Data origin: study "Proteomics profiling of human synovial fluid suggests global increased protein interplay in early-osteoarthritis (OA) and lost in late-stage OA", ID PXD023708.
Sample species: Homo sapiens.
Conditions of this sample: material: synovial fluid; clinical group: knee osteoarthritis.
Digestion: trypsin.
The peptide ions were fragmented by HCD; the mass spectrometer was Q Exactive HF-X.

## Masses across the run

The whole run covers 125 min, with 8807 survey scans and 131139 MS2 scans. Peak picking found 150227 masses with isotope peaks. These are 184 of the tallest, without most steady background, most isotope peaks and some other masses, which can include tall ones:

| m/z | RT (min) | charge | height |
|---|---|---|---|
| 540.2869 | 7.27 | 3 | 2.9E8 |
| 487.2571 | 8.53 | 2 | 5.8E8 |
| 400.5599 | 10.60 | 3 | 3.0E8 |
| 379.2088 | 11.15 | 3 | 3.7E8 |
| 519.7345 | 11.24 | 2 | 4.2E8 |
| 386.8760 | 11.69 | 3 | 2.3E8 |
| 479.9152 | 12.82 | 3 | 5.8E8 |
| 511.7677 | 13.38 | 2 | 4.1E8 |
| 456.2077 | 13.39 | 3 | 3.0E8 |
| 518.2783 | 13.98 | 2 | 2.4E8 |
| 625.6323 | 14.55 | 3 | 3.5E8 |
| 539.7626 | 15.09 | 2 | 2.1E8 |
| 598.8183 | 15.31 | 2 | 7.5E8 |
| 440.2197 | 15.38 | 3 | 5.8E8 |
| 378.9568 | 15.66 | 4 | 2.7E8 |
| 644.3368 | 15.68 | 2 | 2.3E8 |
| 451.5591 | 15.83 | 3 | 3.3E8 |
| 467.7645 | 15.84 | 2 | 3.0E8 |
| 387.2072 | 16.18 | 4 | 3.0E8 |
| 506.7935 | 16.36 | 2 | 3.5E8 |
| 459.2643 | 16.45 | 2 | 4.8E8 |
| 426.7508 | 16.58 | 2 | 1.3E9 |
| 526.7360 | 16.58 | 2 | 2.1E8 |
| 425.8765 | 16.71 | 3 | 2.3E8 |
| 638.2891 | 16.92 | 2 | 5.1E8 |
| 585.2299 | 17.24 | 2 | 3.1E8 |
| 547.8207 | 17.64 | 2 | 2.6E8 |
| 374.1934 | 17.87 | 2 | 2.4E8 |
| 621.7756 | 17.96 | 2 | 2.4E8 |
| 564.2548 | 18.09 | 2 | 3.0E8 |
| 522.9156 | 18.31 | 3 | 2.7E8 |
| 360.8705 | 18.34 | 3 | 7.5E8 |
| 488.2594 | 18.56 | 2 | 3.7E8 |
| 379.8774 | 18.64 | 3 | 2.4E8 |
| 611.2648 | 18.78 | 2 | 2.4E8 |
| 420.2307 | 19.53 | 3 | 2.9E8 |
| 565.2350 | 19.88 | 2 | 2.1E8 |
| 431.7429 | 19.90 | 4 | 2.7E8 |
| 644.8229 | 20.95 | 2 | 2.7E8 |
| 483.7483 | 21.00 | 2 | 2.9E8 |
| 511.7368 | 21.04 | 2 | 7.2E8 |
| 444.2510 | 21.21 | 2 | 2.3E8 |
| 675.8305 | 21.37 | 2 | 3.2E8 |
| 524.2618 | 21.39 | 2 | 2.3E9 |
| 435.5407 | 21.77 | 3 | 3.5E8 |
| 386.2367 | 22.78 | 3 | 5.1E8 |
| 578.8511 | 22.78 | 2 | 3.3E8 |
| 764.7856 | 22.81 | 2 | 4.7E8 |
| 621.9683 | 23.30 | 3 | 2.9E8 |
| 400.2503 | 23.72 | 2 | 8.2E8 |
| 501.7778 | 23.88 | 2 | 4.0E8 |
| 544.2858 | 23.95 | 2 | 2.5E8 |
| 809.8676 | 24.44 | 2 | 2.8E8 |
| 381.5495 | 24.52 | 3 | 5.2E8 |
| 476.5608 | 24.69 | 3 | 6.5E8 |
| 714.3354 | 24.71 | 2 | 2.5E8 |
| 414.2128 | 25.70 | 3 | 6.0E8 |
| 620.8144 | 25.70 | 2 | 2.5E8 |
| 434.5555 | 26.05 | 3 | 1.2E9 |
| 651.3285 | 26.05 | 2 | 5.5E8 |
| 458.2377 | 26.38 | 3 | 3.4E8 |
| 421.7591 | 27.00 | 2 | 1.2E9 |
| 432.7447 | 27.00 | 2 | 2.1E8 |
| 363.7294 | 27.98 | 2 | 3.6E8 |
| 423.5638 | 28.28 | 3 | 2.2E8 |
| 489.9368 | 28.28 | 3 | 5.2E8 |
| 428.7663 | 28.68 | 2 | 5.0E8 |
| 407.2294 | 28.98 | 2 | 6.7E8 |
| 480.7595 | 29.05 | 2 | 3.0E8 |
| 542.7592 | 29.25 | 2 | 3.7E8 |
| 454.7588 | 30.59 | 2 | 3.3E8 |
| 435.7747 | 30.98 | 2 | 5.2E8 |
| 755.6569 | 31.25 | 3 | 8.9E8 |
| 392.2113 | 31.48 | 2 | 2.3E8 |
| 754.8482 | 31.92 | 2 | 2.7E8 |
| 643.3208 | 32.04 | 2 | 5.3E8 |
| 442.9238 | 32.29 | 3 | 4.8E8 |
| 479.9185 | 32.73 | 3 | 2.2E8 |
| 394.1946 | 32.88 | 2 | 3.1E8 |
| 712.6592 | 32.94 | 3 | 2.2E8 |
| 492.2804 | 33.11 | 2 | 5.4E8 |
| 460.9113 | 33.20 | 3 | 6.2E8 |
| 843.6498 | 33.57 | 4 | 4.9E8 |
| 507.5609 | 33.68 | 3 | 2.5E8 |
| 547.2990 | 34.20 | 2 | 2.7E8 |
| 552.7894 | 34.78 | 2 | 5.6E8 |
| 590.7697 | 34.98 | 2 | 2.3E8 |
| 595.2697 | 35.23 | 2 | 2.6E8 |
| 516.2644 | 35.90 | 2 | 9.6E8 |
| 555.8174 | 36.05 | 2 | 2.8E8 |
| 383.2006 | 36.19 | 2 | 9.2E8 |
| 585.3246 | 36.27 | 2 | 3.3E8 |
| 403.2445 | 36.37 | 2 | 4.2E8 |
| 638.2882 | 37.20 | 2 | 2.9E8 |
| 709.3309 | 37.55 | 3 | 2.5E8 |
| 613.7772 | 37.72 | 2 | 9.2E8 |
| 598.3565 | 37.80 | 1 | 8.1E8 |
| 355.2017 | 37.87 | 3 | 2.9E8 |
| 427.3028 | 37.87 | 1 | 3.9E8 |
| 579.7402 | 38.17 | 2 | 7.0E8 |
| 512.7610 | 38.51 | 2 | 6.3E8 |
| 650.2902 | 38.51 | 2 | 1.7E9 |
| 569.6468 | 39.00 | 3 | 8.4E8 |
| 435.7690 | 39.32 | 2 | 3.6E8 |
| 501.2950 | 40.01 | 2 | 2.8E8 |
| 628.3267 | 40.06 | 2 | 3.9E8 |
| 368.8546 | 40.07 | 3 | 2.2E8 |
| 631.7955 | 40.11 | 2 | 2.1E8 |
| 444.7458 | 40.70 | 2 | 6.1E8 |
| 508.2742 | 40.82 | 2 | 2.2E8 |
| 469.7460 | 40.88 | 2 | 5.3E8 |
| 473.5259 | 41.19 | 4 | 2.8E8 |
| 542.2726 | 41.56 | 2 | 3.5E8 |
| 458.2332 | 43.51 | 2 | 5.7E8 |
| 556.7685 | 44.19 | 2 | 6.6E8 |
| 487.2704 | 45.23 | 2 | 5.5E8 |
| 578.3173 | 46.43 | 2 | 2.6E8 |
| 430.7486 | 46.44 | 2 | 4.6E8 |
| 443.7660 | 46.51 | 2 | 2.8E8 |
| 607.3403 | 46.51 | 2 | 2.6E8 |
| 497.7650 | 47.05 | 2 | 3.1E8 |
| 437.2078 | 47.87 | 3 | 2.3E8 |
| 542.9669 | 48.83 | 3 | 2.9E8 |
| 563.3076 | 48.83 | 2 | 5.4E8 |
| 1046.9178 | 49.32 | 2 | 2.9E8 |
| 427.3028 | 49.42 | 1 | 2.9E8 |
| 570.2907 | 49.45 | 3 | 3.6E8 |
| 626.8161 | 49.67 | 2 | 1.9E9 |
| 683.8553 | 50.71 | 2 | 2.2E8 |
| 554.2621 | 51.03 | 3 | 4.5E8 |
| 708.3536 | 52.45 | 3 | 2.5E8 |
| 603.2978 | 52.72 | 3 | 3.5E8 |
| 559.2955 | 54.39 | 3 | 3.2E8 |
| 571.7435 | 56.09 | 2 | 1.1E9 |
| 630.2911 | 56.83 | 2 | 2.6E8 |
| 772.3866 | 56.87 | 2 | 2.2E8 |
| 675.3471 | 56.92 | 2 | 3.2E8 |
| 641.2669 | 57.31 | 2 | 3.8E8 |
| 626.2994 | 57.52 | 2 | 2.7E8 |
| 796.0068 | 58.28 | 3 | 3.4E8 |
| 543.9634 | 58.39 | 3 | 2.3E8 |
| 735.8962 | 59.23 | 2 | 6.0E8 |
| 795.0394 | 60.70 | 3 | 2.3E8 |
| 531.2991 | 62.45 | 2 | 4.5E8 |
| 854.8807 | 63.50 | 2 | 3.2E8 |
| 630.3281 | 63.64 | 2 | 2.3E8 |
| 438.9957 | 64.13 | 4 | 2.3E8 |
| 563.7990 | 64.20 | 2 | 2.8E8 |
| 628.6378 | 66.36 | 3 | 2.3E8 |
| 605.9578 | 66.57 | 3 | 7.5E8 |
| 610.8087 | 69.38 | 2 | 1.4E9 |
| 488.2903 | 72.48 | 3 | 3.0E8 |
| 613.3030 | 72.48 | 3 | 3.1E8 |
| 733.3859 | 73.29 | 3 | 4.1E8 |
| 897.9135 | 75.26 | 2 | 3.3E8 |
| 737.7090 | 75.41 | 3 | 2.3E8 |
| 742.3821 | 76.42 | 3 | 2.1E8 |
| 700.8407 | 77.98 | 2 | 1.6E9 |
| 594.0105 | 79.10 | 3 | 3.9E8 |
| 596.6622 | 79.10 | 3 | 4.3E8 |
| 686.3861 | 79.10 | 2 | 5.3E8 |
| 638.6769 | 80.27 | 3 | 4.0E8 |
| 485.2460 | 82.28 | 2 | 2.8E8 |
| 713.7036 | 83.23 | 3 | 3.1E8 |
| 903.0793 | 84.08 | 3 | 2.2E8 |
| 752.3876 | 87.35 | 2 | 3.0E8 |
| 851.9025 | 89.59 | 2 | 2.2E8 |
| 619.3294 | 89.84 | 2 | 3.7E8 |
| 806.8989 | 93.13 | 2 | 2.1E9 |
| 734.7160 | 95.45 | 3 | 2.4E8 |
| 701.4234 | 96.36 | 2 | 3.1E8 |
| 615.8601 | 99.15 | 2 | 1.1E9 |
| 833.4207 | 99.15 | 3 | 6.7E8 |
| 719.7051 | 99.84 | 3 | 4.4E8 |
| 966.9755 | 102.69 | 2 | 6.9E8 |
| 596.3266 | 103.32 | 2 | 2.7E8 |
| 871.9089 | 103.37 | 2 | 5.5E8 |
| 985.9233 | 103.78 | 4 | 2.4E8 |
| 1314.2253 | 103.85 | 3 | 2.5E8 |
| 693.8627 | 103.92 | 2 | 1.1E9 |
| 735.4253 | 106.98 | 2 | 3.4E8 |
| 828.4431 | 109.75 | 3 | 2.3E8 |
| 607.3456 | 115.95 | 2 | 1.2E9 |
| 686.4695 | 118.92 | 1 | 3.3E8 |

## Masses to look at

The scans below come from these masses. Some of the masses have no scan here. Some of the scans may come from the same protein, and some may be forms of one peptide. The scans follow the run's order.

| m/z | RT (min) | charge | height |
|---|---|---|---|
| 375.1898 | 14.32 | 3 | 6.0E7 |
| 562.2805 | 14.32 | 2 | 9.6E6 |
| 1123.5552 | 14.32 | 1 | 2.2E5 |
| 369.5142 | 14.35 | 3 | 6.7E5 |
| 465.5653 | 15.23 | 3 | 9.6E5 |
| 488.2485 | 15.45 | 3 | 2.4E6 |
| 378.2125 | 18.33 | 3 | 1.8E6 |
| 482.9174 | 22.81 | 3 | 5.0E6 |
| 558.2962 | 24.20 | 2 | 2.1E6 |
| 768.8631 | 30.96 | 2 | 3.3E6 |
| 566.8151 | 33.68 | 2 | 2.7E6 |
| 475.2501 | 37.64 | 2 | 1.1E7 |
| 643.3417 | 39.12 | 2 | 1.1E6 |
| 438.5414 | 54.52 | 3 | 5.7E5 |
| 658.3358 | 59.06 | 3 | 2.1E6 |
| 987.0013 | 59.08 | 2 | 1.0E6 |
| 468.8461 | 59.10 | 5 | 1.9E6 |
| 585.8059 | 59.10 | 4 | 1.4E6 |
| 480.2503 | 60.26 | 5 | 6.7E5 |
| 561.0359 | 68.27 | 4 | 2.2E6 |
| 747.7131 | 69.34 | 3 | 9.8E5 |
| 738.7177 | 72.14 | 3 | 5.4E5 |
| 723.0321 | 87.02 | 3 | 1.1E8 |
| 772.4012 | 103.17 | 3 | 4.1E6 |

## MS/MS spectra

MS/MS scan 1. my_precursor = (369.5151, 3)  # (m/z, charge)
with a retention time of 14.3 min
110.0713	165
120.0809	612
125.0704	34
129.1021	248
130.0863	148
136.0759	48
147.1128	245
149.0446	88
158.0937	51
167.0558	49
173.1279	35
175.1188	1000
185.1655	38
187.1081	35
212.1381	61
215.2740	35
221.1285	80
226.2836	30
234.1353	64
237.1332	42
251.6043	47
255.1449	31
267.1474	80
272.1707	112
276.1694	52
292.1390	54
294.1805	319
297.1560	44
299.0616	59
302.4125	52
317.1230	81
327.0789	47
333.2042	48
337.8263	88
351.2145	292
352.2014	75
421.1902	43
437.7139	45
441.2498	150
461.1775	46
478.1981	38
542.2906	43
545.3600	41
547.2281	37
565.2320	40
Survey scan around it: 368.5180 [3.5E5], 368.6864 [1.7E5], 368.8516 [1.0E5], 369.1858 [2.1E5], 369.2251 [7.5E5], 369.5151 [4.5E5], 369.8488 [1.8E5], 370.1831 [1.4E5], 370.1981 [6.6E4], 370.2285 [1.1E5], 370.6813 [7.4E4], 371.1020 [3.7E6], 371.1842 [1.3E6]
Putative peptide: N[Ammonia-loss]VHSGSTFFK
Reliability: 70%
Alternatives: another sequence or form (30%)
Source protein: Inter-alpha-trypsin inhibitor heavy chain H4 (ITIH4, Q14624), if the peptide is right
Peak identities:
147.1128: y(1)
294.1805: y(2)
441.2498: y(3)
221.1285: y(3)++
542.2906: y(4)
421.1902: b(4)
478.1981: b(5)
565.2320: b(6)
129.1021: y(1)-H2O
130.0863: y(1)-NH3
276.1694: y(2)-H2O
317.1230: b(3)-NH3
461.1775: b(5)-NH3
547.2281: b(6)-H2O
237.1332: VH internal
110.0713: imm. H
120.0809: imm. F

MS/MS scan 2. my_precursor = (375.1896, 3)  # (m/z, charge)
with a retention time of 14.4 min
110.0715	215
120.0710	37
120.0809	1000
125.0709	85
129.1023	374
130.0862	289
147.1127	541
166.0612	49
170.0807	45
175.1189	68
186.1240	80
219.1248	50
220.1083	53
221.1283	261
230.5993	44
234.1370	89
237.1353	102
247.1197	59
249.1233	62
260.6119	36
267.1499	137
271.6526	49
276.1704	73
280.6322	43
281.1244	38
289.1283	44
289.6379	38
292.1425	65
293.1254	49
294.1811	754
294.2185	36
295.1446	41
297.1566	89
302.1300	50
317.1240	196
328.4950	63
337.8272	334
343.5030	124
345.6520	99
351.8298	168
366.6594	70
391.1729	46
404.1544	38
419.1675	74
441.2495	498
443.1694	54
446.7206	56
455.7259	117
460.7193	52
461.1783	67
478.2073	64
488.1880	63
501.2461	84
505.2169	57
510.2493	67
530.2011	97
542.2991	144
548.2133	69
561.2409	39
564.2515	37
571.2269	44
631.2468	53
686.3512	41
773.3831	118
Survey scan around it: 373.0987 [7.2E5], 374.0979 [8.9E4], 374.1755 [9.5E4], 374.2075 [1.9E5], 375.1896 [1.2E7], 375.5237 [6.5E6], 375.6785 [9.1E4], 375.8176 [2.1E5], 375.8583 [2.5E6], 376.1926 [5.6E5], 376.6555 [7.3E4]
Putative peptide: NVHSGSTFFK
Reliability: 99%
Source protein: Inter-alpha-trypsin inhibitor heavy chain H4 (ITIH4, Q14624)
Peak identities:
147.1127: y(1)
294.1811: y(2)
441.2495: y(3)
221.1283: y(3)++
542.2991: y(4)
271.6526: y(4)++
686.3512: y(6)
773.3831: y(7)
455.7259: y(8)++
129.1023: y(1)-H2O
130.0862: y(1)-NH3
276.1704: y(2)-H2O
446.7206: y(8)-H2O++
478.2073: b(5)-NH3
564.2515: b(6)-H2O
186.1240: a(2)
237.1353: VH internal
249.1233: TF internal
267.1499: FF-CO internal
295.1446: FF internal
110.0715: imm. H
120.0809: imm. F

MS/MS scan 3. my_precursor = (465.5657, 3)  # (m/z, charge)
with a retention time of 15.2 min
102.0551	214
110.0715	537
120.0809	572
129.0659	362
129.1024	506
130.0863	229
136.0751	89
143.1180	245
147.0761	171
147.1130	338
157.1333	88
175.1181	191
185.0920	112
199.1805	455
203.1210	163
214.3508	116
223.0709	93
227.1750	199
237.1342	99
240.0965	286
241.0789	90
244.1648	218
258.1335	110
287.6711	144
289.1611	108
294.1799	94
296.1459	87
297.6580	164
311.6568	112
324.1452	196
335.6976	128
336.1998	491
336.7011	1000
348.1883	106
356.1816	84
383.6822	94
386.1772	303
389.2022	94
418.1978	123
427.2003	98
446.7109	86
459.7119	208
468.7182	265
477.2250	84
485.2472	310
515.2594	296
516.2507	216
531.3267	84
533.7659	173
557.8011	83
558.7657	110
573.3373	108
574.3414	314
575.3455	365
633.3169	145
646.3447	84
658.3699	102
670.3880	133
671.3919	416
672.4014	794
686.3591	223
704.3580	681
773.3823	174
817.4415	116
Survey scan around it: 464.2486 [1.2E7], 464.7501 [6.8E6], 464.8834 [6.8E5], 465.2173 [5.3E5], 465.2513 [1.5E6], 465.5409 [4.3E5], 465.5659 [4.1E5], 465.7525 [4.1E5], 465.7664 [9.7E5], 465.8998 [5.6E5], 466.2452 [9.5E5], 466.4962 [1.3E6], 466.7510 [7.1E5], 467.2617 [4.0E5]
Against scan 2, the neutral mass is about 271.13 Da heavier. Shared peaks include scan 2's y(1), y(2), y(6) and y(7).
Putative peptide: N[Deamidated]RNVHSGSTFFK
Reliability: 50%
Alternatives: NRN[Deamidated]VHSGSTFFK (45%)
Source protein: Inter-alpha-trypsin inhibitor heavy chain H4 (ITIH4, Q14624)
Peak identities for the first candidate:
147.1130: y(1)
294.1799: y(2)
686.3591: y(6)
773.3823: y(7)
386.1772: b(3)
485.2472: b(4)
311.6568: b(5)++
383.6822: b(7)++
427.2003: b(8)++
129.1024: y(1)-H2O
130.0863: y(1)-NH3
418.1978: b(8)-H2O++
468.7182: b(9)-H2O++
110.0715: imm. H
120.0809: imm. F

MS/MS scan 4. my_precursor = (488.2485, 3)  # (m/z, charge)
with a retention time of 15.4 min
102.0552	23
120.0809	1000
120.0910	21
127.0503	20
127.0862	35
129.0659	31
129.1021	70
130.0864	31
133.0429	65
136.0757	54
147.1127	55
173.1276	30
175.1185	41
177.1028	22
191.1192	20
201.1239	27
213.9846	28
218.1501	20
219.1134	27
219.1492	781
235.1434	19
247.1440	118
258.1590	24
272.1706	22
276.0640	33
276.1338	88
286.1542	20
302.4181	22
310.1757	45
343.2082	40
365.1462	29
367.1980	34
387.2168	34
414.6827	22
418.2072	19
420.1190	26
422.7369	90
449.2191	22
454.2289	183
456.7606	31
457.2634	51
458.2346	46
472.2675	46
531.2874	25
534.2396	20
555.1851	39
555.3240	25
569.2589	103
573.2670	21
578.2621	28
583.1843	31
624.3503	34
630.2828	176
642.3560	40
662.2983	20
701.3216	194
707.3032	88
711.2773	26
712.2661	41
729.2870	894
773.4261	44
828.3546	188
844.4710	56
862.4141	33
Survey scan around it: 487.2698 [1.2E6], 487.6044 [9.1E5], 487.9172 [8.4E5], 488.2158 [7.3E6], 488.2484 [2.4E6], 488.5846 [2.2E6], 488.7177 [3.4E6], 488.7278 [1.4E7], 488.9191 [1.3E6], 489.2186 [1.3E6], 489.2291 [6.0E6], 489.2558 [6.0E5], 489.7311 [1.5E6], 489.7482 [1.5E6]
Putative peptide: GSEM[Oxidation]VVAGK[Carbamidomethyl]LQDR
Reliability: 35%
Alternatives: another sequence or form (65%)
Source protein: Inter-alpha-trypsin inhibitor heavy chain H4 (ITIH4, Q14624), if the peptide is right
Peak identities:
175.1185: y(1)
418.2072: y(3)
531.2874: y(4)
773.4261: y(6)
387.2168: y(6)++
844.4710: y(7)
422.7369: y(7)++
472.2675: y(8)++
127.0503: b(2)-H2O
102.0552: imm. E

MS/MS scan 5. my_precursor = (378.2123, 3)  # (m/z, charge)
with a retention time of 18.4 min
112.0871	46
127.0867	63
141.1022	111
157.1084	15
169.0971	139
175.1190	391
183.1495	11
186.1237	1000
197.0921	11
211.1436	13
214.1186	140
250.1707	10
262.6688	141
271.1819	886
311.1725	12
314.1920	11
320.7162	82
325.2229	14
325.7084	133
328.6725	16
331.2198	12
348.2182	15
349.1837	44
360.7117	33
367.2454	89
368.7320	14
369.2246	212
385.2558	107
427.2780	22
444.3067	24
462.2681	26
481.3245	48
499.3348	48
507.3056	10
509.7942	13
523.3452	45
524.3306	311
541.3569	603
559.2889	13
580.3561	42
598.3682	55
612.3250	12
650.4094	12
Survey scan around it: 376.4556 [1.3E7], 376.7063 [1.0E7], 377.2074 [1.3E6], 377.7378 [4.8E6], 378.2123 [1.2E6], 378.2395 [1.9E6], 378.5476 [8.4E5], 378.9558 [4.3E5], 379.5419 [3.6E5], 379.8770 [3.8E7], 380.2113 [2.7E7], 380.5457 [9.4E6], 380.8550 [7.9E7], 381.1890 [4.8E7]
Putative peptide: NFRPGVLSSR
Reliability: 50%
Alternatives: another sequence or form (50%)
Source protein: Inter-alpha-trypsin inhibitor heavy chain H4 (ITIH4, Q14624), if the peptide is right
Peak identities:
175.1190: y(1)
349.1837: y(3)
462.2681: y(4)
509.7942: y(9)++
157.1084: y(1)-H2O
112.0871: imm. R-NH3

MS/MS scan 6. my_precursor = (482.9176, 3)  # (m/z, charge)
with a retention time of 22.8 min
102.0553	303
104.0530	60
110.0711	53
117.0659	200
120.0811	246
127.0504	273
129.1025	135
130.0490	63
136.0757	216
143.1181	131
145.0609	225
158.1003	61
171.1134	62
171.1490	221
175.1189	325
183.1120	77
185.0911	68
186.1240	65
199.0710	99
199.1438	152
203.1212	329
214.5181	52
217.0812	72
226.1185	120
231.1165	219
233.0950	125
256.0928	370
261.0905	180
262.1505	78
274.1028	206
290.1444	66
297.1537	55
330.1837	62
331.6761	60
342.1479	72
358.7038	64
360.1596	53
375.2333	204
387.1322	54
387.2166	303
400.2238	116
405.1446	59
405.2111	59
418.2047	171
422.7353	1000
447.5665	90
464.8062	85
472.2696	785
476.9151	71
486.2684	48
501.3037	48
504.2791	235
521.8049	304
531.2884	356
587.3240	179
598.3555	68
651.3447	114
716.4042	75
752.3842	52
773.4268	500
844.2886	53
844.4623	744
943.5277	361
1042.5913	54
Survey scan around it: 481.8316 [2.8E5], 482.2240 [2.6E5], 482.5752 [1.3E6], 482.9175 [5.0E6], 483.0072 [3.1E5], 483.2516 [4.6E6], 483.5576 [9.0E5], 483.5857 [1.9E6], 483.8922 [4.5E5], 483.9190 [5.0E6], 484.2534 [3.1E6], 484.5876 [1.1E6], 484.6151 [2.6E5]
Putative peptide: GSEMVVAGK[Carbamidomethyl]LQDR
Reliability: 90%
Source protein: Inter-alpha-trypsin inhibitor heavy chain H4 (ITIH4, Q14624)
Peak identities:
175.1189: y(1)
290.1444: y(2)
418.2047: y(3)
531.2884: y(4)
716.4042: y(5)
358.7038: y(5)++
773.4268: y(6)
387.2166: y(6)++
844.4623: y(7)
422.7353: y(7)++
943.5277: y(8)
472.2696: y(8)++
1042.5913: y(9)
521.8049: y(9)++
587.3240: y(10)++
145.0609: b(2)
274.1028: b(3)
405.1446: b(4)
127.0504: b(2)-H2O
256.0928: b(3)-H2O
387.1322: b(4)-H2O
117.0659: a(2)
476.9151: precursor-H2O+++
143.1181: VA-CO internal
171.1134: VA internal
171.1490: VV-CO internal
199.0710: SE-H2O internal
199.1438: VV internal
203.1212: MV-CO internal
217.0812: SE internal
231.1165: MV internal
233.0950: EM-CO internal
261.0905: EM internal
330.1837: MVV internal
342.1479: EMV-H2O internal
360.1596: EMV internal
102.0553: imm. E
104.0530: imm. M

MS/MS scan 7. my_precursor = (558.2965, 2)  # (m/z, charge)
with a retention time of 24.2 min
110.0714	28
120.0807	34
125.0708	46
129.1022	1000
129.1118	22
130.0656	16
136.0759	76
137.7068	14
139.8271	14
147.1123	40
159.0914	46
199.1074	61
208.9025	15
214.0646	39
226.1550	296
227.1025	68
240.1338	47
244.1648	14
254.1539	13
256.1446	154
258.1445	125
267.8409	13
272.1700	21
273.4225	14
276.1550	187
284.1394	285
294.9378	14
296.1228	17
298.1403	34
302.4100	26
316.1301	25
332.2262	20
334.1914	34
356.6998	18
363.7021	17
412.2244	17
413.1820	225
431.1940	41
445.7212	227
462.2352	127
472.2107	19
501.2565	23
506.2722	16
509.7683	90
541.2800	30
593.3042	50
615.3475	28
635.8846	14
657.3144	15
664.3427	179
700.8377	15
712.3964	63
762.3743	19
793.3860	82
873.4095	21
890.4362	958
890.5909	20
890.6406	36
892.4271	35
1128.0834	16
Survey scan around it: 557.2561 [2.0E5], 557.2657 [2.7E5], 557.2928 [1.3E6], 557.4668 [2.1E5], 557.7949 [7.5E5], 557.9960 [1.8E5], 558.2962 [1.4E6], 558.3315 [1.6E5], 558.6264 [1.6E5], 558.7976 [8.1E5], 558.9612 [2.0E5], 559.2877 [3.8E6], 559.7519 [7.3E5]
Putative peptide: PKPEASFSPR
Reliability: 99%
Source protein: Inter-alpha-trypsin inhibitor heavy chain H4 (ITIH4, Q14624)
Peak identities:
272.1700: y(2)
506.2722: y(4)
593.3042: y(5)
664.3427: y(6)
793.3860: y(7)
890.4362: y(8)
445.7212: y(8)++
509.7683: y(9)++
226.1550: b(2)
873.4095: y(8)-NH3
501.2565: y(9)-NH3++
462.2352: b(9)-H2O++
199.1074: PE-CO internal
227.1025: PE internal
298.1403: PEA internal
120.0807: imm. F
129.1118: imm. R

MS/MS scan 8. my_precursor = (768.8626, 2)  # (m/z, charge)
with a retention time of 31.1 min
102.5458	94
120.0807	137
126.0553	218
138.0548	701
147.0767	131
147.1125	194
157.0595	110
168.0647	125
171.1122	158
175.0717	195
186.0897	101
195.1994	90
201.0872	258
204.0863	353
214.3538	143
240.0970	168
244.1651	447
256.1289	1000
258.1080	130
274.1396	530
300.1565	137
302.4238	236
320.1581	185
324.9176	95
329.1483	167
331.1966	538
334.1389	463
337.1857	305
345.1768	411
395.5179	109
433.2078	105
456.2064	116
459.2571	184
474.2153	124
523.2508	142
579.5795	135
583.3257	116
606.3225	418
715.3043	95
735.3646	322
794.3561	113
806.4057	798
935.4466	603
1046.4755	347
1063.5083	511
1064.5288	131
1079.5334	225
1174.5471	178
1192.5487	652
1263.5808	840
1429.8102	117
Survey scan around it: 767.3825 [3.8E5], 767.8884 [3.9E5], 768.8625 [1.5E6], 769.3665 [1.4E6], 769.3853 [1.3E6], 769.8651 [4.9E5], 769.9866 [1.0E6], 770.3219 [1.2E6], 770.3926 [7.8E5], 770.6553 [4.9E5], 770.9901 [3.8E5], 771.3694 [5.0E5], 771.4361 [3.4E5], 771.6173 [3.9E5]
Putative peptide: SSVAEQEAEFQSPK
Reliability: 99%
Source protein: Inter-alpha-trypsin inhibitor heavy chain H4 (ITIH4, Q14624)
Peak identities:
147.1125: y(1)
244.1651: y(2)
331.1966: y(3)
459.2571: y(4)
606.3225: y(5)
735.3646: y(6)
806.4057: y(7)
935.4466: y(8)
1063.5083: y(9)
1192.5487: y(10)
1263.5808: y(11)
175.0717: b(2)
274.1396: b(3)
345.1768: b(4)
474.2153: b(5)
1046.4755: y(9)-NH3
523.2508: y(9)-H2O++
1174.5471: y(10)-H2O
157.0595: b(2)-H2O
256.1289: b(3)-H2O
456.2064: b(5)-H2O
147.0767: a(2)
171.1122: VA internal
201.0872: AE internal
240.0970: EQ-H2O internal
258.1080: EQ internal
300.1565: VAE internal
329.1483: AEQ internal
120.0807: imm. F

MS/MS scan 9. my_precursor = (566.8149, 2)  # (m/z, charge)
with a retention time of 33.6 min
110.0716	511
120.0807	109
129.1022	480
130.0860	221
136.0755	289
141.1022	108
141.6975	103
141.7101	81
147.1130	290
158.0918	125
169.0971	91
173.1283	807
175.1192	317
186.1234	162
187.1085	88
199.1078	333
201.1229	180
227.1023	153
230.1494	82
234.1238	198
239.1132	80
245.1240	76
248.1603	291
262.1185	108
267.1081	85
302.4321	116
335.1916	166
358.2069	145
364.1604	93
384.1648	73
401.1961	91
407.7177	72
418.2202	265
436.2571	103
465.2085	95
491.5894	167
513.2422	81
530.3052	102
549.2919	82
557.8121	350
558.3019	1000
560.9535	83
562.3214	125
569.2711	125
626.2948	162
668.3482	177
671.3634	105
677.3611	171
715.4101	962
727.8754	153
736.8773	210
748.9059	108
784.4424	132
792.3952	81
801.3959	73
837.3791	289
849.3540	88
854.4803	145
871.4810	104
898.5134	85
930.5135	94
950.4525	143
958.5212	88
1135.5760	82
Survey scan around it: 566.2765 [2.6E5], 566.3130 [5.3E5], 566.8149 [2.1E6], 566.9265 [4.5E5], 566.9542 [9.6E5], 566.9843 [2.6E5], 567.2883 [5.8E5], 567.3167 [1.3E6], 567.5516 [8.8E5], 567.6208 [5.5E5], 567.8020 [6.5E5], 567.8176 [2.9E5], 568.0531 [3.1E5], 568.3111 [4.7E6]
Putative peptide: NFRPGVLSSR
Reliability: 99%
Source protein: Inter-alpha-trypsin inhibitor heavy chain H4 (ITIH4, Q14624)
Peak identities:
175.1192: y(1)
715.4101: y(7)
358.2069: y(7)++
436.2571: y(8)++
262.1185: b(2)
418.2202: b(3)
671.3634: b(6)
784.4424: b(7)
871.4810: b(8)
958.5212: b(9)
158.0918: y(1)-NH3
245.1240: y(2)-NH3
854.4803: y(8)-NH3
401.1961: b(3)-NH3
234.1238: a(2)
930.5135: a(9)
557.8121: precursor-H2O++
558.3019: precursor-NH3++
120.0807: imm. F

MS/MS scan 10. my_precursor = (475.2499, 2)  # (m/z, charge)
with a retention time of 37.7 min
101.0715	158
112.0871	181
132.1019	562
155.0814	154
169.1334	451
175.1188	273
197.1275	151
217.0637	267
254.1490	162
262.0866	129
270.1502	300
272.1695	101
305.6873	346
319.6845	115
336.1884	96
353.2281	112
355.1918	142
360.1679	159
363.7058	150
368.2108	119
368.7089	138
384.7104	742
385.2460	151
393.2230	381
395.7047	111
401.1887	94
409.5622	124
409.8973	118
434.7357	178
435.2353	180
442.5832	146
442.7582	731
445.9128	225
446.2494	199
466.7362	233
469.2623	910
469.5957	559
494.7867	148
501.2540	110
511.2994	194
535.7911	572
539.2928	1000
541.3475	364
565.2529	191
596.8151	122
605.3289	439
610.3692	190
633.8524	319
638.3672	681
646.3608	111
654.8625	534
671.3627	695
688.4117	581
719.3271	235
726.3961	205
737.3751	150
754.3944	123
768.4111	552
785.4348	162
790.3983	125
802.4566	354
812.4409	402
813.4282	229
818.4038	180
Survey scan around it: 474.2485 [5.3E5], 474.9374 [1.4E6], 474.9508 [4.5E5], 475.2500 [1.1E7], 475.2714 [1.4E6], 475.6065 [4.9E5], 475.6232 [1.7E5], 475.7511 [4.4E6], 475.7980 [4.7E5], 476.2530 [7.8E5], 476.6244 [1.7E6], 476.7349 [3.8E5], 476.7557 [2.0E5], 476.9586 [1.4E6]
Putative peptide: M[Oxidation]NFRPGVL
Reliability: 99%
Source protein: Inter-alpha-trypsin inhibitor heavy chain H4 (ITIH4, Q14624)
Peak identities:
132.1019: y(1)
385.2460: y(4)
541.3475: y(5)
688.4117: y(6)
802.4566: y(7)
262.0866: b(2)
565.2529: b(4)
719.3271: b(6)
360.1679: b(6)++
818.4038: b(7)
785.4348: y(7)-NH3
393.2230: y(7)-NH3++
501.2540: b(4)-CH4SO
754.3944: b(7)-CH4SO
401.1887: b(7)-NH3++
790.3983: a(7)
466.7362: precursor-NH3++
254.1490: PGV internal
112.0871: imm. R-NH3

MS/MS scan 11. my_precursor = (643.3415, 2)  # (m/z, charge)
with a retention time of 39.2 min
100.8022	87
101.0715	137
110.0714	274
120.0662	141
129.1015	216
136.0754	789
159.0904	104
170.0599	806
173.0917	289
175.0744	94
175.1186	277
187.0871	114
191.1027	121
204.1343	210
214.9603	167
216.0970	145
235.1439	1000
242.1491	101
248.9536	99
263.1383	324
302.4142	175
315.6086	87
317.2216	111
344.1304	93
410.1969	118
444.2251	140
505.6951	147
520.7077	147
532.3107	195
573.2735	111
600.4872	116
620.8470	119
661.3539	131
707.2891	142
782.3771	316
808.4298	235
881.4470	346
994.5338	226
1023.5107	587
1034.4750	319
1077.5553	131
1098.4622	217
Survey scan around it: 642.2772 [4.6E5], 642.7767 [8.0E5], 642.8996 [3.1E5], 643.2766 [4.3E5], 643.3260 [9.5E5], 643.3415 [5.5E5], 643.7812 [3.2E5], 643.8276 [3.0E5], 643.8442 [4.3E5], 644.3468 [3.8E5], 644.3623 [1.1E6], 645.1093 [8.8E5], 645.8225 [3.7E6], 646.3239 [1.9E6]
Putative peptide: LQDRGPDVLTAT
Reliability: 99%
Source protein: Inter-alpha-trypsin inhibitor heavy chain H4 (ITIH4, Q14624)
Peak identities:
120.0662: y(1)
191.1027: y(2)
242.1491: b(2)
782.3771: b(7)
881.4470: b(8)
994.5338: b(9)
173.0917: y(2)-H2O
1077.5553: b(10)-H2O
101.0715: imm. Q

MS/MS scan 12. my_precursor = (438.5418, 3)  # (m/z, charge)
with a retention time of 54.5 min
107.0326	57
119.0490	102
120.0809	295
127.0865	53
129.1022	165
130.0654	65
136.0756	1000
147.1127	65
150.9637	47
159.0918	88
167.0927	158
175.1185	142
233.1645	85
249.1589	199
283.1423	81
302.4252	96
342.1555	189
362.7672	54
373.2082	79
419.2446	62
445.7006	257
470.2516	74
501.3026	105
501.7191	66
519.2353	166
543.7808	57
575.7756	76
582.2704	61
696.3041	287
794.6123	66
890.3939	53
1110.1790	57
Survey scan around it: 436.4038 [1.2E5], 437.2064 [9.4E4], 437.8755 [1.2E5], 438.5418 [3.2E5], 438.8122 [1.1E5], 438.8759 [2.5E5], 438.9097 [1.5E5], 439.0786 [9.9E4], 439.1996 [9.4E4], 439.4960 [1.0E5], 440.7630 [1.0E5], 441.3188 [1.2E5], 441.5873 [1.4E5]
Putative peptide: YIFH[Carbamidomethyl]NFMER
Reliability: 75%
Alternatives: another sequence or form (25%)
Source protein: Inter-alpha-trypsin inhibitor heavy chain H4 (ITIH4, Q14624), if the peptide is right
Peak identities:
175.1185: y(1)
582.2704: y(4)
890.3939: y(6)
445.7006: y(6)++
519.2353: y(7)++
575.7756: y(8)++
249.1589: a(2)
342.1555: FH[Carbamidomethyl] internal
120.0809: imm. F
136.0756: imm. Y

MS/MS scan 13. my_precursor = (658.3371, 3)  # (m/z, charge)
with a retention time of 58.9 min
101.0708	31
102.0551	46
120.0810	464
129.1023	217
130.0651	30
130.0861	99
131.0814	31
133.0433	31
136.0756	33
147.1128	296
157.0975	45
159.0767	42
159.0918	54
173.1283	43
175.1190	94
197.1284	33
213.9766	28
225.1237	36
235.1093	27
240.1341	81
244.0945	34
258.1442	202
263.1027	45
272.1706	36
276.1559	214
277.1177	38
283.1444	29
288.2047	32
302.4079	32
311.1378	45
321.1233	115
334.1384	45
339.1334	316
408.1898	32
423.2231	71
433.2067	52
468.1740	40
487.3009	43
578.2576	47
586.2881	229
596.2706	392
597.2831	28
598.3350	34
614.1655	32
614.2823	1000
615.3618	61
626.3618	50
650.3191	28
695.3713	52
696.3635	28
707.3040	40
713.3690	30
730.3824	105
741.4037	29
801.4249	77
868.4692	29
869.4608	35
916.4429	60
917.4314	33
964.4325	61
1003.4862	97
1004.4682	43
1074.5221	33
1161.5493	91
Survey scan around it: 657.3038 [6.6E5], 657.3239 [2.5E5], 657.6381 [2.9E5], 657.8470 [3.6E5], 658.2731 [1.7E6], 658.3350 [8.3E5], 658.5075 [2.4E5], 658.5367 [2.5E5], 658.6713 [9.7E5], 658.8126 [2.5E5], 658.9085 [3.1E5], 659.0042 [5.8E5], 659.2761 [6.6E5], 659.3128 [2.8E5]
Putative peptide: QLLEQTVSASDADQQALR
Reliability: 99%
Source protein: Inter-alpha-trypsin inhibitor heavy chain H4 (ITIH4, Q14624)
Peak identities:
175.1190: y(1)
288.2047: y(2)
487.3009: y(4)
615.3618: y(5)
730.3824: y(6)
801.4249: y(7)
916.4429: y(8)
1003.4862: y(9)
1074.5221: y(10)
1161.5493: y(11)
598.3350: y(5)-NH3
225.1237: b(2)-NH3
695.3713: b(6)-H2O
696.3635: b(6)-NH3
101.0708: a(1)
102.0551: imm. E

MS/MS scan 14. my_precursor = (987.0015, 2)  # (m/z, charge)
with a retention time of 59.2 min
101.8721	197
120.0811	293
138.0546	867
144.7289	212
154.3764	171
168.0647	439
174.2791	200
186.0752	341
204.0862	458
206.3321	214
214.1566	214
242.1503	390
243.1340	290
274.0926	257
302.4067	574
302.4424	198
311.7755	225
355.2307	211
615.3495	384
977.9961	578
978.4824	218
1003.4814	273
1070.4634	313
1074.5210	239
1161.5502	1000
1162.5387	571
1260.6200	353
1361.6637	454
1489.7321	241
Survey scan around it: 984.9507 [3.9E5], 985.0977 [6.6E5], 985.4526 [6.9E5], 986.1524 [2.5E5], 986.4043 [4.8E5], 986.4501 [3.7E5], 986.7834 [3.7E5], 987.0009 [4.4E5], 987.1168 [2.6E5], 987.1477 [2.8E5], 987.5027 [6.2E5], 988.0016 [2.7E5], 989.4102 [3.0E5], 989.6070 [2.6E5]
The same neutral mass as scan 13, at another charge and at about the same time. Shared peaks include that scan's y(5), y(9), y(10) and y(11).
Putative peptide: QLLEQTVSASDADQQALR
Reliability: 99%
Source protein: Inter-alpha-trypsin inhibitor heavy chain H4 (ITIH4, Q14624)
Peak identities:
615.3495: y(5)
1003.4814: y(9)
1074.5210: y(10)
1161.5502: y(11)
1260.6200: y(12)
1361.6637: y(13)
1489.7321: y(14)
242.1503: b(2)
355.2307: b(3)
214.1566: a(2)
977.9961: precursor-H2O++
978.4824: precursor-NH3++
243.1340: LE internal

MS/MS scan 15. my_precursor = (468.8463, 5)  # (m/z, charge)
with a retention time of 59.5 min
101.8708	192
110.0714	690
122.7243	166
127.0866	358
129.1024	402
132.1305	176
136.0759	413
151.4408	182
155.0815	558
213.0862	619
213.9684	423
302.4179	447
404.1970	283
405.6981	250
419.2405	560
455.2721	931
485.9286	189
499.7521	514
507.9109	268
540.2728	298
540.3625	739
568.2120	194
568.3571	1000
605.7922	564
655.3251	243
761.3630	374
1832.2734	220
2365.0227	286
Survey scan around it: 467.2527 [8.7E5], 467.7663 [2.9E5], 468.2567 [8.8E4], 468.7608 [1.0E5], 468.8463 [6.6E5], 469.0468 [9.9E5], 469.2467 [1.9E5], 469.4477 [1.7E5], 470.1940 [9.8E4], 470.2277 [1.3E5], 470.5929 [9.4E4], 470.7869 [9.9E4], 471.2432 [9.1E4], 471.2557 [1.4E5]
Putative peptide: RQLGLPGPPDVPDHAAYHPFR
Reliability: 90%
Source protein: Inter-alpha-trypsin inhibitor heavy chain H4 (ITIH4, Q14624)
Peak identities:
419.2405: y(3)
499.7521: y(8)++
605.7922: y(10)++
404.1970: y(10)+++
655.3251: y(11)++
761.3630: y(13)++
507.9109: y(13)+++
455.2721: b(4)
568.3571: b(5)
540.3625: a(5)
127.0866: PG-CO internal
155.0815: PG internal
213.0862: PD internal
110.0714: imm. H
136.0759: imm. Y

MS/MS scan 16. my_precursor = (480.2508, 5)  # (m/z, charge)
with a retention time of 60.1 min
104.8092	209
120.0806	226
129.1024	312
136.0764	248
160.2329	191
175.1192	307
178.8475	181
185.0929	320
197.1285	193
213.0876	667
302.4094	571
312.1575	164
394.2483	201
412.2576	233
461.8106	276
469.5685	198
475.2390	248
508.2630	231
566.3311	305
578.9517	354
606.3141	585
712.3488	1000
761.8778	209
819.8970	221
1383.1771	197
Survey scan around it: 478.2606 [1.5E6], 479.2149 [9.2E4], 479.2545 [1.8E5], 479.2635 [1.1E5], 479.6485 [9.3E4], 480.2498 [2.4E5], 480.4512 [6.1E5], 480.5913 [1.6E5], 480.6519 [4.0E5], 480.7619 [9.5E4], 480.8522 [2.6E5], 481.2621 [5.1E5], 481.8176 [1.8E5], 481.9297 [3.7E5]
Putative peptide: QLGLPGPPDVPDH[Carbamidomethyl]AAYHPFRR
Reliability: 20%
Alternatives: QLGLPGPPDVPDHAAYH[Carbamidomethyl]PFRR (20%); another sequence or form (60%)
Source protein: Inter-alpha-trypsin inhibitor heavy chain H4 (ITIH4, Q14624), if the peptide is right
Peak identities for the first candidate:
175.1192: y(1)
606.3141: y(9)++
712.3488: y(11)++
475.2390: y(11)+++
508.2630: y(12)+++
578.9517: y(14)+++
412.2576: b(4)
566.3311: b(6)
761.8778: b(15)++
394.2483: b(4)-H2O
185.0929: PD-CO internal
197.1285: VP internal
213.0876: PD internal
312.1575: PDV internal
120.0806: imm. F
136.0764: imm. Y

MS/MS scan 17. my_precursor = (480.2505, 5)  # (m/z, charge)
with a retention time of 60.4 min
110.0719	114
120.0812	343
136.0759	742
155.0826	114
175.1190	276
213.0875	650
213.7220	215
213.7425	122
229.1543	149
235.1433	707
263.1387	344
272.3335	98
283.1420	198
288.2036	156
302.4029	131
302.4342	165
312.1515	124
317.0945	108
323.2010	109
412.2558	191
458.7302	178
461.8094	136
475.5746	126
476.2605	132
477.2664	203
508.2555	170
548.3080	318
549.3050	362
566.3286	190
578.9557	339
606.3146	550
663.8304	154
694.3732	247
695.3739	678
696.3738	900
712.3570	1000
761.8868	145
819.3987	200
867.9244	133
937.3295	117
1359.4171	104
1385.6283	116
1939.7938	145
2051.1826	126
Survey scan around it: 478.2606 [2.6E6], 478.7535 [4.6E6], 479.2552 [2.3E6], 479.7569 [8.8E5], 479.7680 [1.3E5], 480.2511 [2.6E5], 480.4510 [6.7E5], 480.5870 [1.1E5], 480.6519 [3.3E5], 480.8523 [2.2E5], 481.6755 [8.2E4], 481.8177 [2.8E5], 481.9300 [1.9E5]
Putative peptide: QLGLPGPPDVPDH[Carbamidomethyl]AAYHPFRR
Reliability: 55%
Alternatives: QLGLPGPPDVPDHAAYH[Carbamidomethyl]PFRR (15%); another sequence or form (30%)
Source protein: Inter-alpha-trypsin inhibitor heavy chain H4 (ITIH4, Q14624), if the peptide is right
Peak identities for the first candidate:
175.1190: y(1)
606.3146: y(9)++
663.8304: y(10)++
712.3570: y(11)++
508.2555: y(12)+++
819.3987: y(13)++
867.9244: y(14)++
578.9557: y(14)+++
412.2558: b(4)
566.3286: b(6)
761.8868: b(15)++
695.3739: y(5)-NH3
549.3050: b(6)-NH3
155.0826: PG internal
213.0875: PD internal
110.0719: imm. H
120.0812: imm. F
136.0759: imm. Y

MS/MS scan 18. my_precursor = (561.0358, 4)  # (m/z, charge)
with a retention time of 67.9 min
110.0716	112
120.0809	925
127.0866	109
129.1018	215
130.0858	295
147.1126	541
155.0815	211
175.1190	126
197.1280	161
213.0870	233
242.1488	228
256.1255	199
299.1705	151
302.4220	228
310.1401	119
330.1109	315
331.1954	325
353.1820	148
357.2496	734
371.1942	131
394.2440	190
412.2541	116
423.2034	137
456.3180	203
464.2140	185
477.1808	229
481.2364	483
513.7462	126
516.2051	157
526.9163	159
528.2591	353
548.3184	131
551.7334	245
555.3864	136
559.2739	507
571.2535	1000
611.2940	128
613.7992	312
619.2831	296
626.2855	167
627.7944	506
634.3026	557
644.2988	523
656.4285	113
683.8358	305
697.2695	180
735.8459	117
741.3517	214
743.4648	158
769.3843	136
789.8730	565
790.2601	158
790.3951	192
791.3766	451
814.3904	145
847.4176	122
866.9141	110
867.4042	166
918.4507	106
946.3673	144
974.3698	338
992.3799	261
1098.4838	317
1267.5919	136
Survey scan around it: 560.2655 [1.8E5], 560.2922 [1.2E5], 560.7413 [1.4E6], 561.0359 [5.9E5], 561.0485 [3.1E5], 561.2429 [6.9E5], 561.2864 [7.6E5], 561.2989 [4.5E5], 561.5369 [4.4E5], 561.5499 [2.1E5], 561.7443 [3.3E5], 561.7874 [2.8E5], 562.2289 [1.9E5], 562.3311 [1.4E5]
Putative peptide: QLGLPGPPDVPDHAAYH[Carbamidomethyl]PFR
Reliability: 65%
Alternatives: another sequence or form (35%)
Source protein: Inter-alpha-trypsin inhibitor heavy chain H4 (ITIH4, Q14624), if the peptide is right
Peak identities:
175.1190: y(1)
847.4176: y(6)
918.4507: y(7)
528.2591: y(8)++
1267.5919: y(10)
634.3026: y(10)++
423.2034: y(10)+++
683.8358: y(11)++
741.3517: y(12)++
789.8730: y(13)++
526.9163: y(13)+++
559.2739: y(14)+++
866.9141: y(15)++
242.1488: b(2)
299.1705: b(3)
412.2541: b(4)
394.2440: b(4)-H2O
548.3184: b(6)-H2O
310.1401: PPD internal
464.2140: PGPPD internal
110.0716: imm. H
120.0809: imm. F

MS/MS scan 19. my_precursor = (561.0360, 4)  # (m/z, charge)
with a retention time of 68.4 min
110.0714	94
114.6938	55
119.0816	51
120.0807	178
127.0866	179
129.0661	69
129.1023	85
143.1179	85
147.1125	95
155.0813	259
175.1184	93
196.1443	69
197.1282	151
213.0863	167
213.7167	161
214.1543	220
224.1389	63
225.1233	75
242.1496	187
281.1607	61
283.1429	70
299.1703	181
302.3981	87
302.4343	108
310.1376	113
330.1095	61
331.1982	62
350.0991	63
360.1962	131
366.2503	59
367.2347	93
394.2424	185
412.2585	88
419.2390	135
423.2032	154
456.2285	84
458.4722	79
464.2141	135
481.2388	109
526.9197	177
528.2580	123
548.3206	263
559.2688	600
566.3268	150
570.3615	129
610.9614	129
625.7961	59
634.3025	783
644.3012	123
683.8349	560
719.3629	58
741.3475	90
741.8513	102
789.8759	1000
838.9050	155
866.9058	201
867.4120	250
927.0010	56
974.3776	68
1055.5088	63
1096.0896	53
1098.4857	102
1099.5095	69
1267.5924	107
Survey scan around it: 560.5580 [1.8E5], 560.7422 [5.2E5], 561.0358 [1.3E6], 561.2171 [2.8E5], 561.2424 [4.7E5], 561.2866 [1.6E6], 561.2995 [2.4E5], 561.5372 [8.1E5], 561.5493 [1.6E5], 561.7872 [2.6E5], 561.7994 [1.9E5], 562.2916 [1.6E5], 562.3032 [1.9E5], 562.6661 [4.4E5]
Putative peptide: QLGLPGPPDVPDH[Carbamidomethyl]AAYHPFR
Reliability: 70%
Alternatives: another sequence or form (30%)
Source protein: Inter-alpha-trypsin inhibitor heavy chain H4 (ITIH4, Q14624), if the peptide is right
Peak identities:
175.1184: y(1)
419.2390: y(3)
719.3629: y(5)
1055.5088: y(8)
528.2580: y(8)++
1267.5924: y(10)
634.3025: y(10)++
423.2032: y(10)+++
683.8349: y(11)++
456.2285: y(11)+++
741.3475: y(12)++
789.8759: y(13)++
526.9197: y(13)+++
559.2688: y(14)+++
866.9058: y(15)++
242.1496: b(2)
299.1703: b(3)
412.2585: b(4)
566.3268: b(6)
625.7961: y(10)-NH3++
224.1389: b(2)-H2O
225.1233: b(2)-NH3
281.1607: b(3)-H2O
394.2424: b(4)-H2O
548.3206: b(6)-H2O
214.1543: a(2)
127.0866: PG-CO internal
155.0813: PG internal
197.1282: VP internal
213.0863: PD internal
310.1376: PPD internal
464.2141: PGPPD internal
110.0714: imm. H
120.0807: imm. F
741.8513: y(12)++ iso1
867.4120: y(15)++ iso1

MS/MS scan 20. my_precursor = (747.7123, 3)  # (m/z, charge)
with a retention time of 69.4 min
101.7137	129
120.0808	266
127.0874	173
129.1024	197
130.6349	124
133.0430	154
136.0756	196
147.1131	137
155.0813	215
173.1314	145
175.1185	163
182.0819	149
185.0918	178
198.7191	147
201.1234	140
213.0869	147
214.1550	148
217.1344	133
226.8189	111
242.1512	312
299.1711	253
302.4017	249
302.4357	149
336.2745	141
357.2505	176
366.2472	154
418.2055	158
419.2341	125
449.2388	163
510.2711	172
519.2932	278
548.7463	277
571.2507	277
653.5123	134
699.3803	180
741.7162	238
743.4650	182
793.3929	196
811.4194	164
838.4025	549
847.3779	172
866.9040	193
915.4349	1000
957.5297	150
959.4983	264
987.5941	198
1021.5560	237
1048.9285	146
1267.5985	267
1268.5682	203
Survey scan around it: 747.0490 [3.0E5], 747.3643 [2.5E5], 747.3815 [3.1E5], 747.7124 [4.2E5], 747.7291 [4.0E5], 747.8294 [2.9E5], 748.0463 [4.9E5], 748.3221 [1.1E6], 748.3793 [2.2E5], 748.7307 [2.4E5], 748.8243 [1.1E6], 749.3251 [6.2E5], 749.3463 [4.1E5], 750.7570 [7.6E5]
Putative peptide: QLGLPGPPDVPDH[Carbamidomethyl]AAYHPFR
Reliability: 20%
Alternatives: QLGLPGPPDVPDHAAYH[Carbamidomethyl]PFR (20%); another sequence or form (60%)
Source protein: Inter-alpha-trypsin inhibitor heavy chain H4 (ITIH4, Q14624), if the peptide is right
Peak identities for the first candidate:
175.1185: y(1)
419.2341: y(3)
1267.5985: y(10)
838.4025: y(14)++
866.9040: y(15)++
915.4349: y(16)++
242.1512: b(2)
299.1711: b(3)
214.1550: a(2)
741.7162: precursor-H2O+++
120.0808: imm. F
136.0756: imm. Y

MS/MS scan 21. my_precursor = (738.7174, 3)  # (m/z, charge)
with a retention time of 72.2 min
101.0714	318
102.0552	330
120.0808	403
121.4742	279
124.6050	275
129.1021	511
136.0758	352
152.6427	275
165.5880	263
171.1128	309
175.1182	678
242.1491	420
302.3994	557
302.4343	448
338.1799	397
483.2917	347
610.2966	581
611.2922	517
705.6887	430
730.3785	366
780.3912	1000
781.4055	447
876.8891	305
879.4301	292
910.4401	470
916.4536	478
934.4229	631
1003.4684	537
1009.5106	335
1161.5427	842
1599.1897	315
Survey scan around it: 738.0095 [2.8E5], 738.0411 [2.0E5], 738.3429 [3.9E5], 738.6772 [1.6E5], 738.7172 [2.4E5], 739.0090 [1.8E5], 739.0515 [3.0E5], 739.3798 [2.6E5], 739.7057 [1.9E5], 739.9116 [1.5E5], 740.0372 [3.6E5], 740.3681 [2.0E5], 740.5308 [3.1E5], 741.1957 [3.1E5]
Against scan 13, the neutral mass is about 241.14 Da heavier. Recurring here: that scan's y(1), y(6), y(8), y(9) and y(11).
Putative peptide: IQQLLEQTVSASDADQQALR
Reliability: 90%
Source protein: Inter-alpha-trypsin inhibitor heavy chain H4 (ITIH4, Q14624)
Peak identities:
175.1182: y(1)
730.3785: y(6)
916.4536: y(8)
1003.4684: y(9)
1161.5427: y(11)
242.1491: b(2)
483.2917: b(4)
101.0714: imm. Q
102.0552: imm. E

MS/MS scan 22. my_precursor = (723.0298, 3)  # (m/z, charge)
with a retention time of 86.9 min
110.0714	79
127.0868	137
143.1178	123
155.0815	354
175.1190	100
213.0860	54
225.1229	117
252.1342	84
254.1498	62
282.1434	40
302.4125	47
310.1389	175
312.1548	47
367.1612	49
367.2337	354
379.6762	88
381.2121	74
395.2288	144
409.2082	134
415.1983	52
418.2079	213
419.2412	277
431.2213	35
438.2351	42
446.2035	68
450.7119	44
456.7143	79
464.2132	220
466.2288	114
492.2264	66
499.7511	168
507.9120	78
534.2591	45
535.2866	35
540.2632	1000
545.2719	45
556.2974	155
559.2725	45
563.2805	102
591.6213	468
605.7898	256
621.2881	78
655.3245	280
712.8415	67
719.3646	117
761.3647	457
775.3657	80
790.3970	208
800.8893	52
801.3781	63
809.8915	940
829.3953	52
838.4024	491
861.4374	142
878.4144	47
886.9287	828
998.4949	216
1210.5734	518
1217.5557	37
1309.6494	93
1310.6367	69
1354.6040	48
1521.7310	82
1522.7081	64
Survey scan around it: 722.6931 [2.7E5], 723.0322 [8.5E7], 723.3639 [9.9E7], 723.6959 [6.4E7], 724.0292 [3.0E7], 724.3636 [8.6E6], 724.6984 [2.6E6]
Relative to scan 15, the neutral mass is about 173.13 Da lighter. The peaks in common include that scan's y(3), y(8)++, y(10)++, y(11)++ and y(13)++. Moved by the same mass: scan 15's b(4) to 282.1434 (b(3) here), b(5) to 395.2288 (b(4) here).
Putative peptide: [Gln->pyro-Glu]-QLGLPGPPDVPDHAAYHPFR
Reliability: 99%
Source protein: Inter-alpha-trypsin inhibitor heavy chain H4 (ITIH4, Q14624)
Peak identities:
175.1190: y(1)
419.2412: y(3)
556.2974: y(4)
719.3646: y(5)
790.3970: y(6)
861.4374: y(7)
431.2213: y(7)++
998.4949: y(8)
499.7511: y(8)++
1210.5734: y(10)
605.7898: y(10)++
1309.6494: y(11)
655.3245: y(11)++
712.8415: y(12)++
1521.7310: y(13)
761.3647: y(13)++
809.8915: y(14)++
838.4024: y(15)++
886.9287: y(16)++
225.1229: b(2)
282.1434: b(3)
395.2288: b(4)
800.8893: y(14)-H2O++
801.3781: y(14)-NH3++
829.3953: y(15)-H2O++
878.4144: y(16)-NH3++
254.1498: a(3)
367.2337: a(4)
127.0868: PG-CO internal
155.0815: PG internal
213.0860: PD internal
252.1342: PGP internal
310.1389: PPD internal
312.1548: PDV internal
367.1612: GPPD internal
409.2082: PPDV internal
464.2132: PGPPD internal
563.2805: PGPPDV internal
621.2881: PPDVPD internal
110.0714: imm. H

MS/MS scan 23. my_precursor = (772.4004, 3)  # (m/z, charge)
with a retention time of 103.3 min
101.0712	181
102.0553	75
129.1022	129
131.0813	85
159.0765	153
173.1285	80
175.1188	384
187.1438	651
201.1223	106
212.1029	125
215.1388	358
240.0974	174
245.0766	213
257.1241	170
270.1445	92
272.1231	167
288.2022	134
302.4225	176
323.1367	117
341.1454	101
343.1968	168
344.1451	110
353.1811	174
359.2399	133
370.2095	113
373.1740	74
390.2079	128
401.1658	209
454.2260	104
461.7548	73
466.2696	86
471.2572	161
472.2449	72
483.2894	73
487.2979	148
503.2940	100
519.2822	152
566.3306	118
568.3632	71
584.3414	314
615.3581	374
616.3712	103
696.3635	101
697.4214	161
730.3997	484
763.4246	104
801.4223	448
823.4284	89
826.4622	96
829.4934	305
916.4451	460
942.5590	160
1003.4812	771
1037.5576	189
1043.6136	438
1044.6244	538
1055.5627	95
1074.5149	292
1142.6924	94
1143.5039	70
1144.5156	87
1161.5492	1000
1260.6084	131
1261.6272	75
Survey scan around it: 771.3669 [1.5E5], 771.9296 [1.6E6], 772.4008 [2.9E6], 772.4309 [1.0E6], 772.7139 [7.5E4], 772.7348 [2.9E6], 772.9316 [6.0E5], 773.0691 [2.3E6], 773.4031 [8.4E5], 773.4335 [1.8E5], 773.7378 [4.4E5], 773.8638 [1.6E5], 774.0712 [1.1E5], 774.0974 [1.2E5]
Against scan 21, this peptide measures about 101.05 Da heavier. Shared peaks include that scan's y(1), y(8), y(9) and y(11). Moved by the same mass: scan 21's b(2) to 343.1968 (b(3) here), b(4) to 584.3414 (b(5) here).
Putative peptide: TIQQLLEQTVSASDADQQALR
Reliability: 99%
Source protein: Inter-alpha-trypsin inhibitor heavy chain H4 (ITIH4, Q14624)
Peak identities:
175.1188: y(1)
288.2022: y(2)
359.2399: y(3)
487.2979: y(4)
615.3581: y(5)
801.4223: y(7)
916.4451: y(8)
1003.4812: y(9)
1074.5149: y(10)
1161.5492: y(11)
1260.6084: y(12)
215.1388: b(2)
343.1968: b(3)
471.2572: b(4)
584.3414: b(5)
697.4214: b(6)
826.4622: b(7)
1055.5627: b(9)
1144.5156: y(11)-NH3
454.2260: b(4)-NH3
566.3306: b(5)-H2O
1037.5576: b(9)-H2O
187.1438: a(2)
131.0813: SA-CO internal
159.0765: SA internal
173.1285: TV-CO internal
201.1223: TV internal
257.1241: QQ internal
370.2095: IQQ internal
483.2894: IQQL internal
101.0712: imm. Q
102.0553: imm. E

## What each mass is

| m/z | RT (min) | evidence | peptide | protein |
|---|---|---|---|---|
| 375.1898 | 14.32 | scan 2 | NVHSGSTFFK | ITIH4 |
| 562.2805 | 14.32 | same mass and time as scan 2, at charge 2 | NVHSGSTFFK | ITIH4 |
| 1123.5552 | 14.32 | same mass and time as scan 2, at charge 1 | NVHSGSTFFK | ITIH4 |
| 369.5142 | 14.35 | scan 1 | N[Ammonia-loss]VHSGSTFFK (uncertain) | ITIH4, if the peptide is right |
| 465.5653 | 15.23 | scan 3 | N[Deamidated]RNVHSGSTFFK (site uncertain) | ITIH4 |
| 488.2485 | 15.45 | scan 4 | GSEM[Oxidation]VVAGK[Carbamidomethyl]LQDR (only a guess) | ITIH4, if the peptide is right |
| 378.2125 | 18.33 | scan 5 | NFRPGVLSSR (only a guess) | ITIH4, if the peptide is right |
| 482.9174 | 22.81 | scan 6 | GSEMVVAGK[Carbamidomethyl]LQDR | ITIH4 |
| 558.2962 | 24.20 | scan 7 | PKPEASFSPR | ITIH4 |
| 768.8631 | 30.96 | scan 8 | SSVAEQEAEFQSPK | ITIH4 |
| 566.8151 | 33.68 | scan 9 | NFRPGVLSSR | ITIH4 |
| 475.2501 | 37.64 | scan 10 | M[Oxidation]NFRPGVL | ITIH4 |
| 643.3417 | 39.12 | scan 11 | LQDRGPDVLTAT | ITIH4 |
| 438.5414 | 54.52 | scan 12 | YIFH[Carbamidomethyl]NFMER (uncertain) | ITIH4, if the peptide is right |
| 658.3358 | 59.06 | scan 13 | QLLEQTVSASDADQQALR | ITIH4 |
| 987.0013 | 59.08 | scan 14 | QLLEQTVSASDADQQALR | ITIH4 |
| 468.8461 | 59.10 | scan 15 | RQLGLPGPPDVPDHAAYHPFR | ITIH4 |
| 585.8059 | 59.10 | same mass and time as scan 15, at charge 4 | RQLGLPGPPDVPDHAAYHPFR | ITIH4 |
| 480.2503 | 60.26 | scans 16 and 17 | QLGLPGPPDVPDH[Carbamidomethyl]AAYHPFRR (uncertain) | ITIH4, if the peptide is right |
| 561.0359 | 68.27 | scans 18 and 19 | QLGLPGPPDVPDH[Carbamidomethyl]AAYHPFR (uncertain) | ITIH4, if the peptide is right |
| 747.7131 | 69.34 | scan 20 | QLGLPGPPDVPDH[Carbamidomethyl]AAYHPFR (only a guess) | ITIH4, if the peptide is right |
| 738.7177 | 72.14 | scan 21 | IQQLLEQTVSASDADQQALR | ITIH4 |
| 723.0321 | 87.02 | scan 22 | [Gln->pyro-Glu]-QLGLPGPPDVPDHAAYHPFR | ITIH4 |
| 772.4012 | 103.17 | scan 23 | TIQQLLEQTVSASDADQQALR | ITIH4 |

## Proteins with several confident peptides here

- Scans 2, 3, 6, 7, 8, 9, 10, 11, 13, 14, 15, 21, 22 and 23: 13 peptides of Inter-alpha-trypsin inhibitor heavy chain H4 (ITIH4, Q14624). These scans cover residues 488-508, 524-537, 552-572, 615-626, 635-644 and 658-688 of its 930 residues. Scans 1, 4, 5, 12, 16, 17, 18, 19 and 20 may belong here too.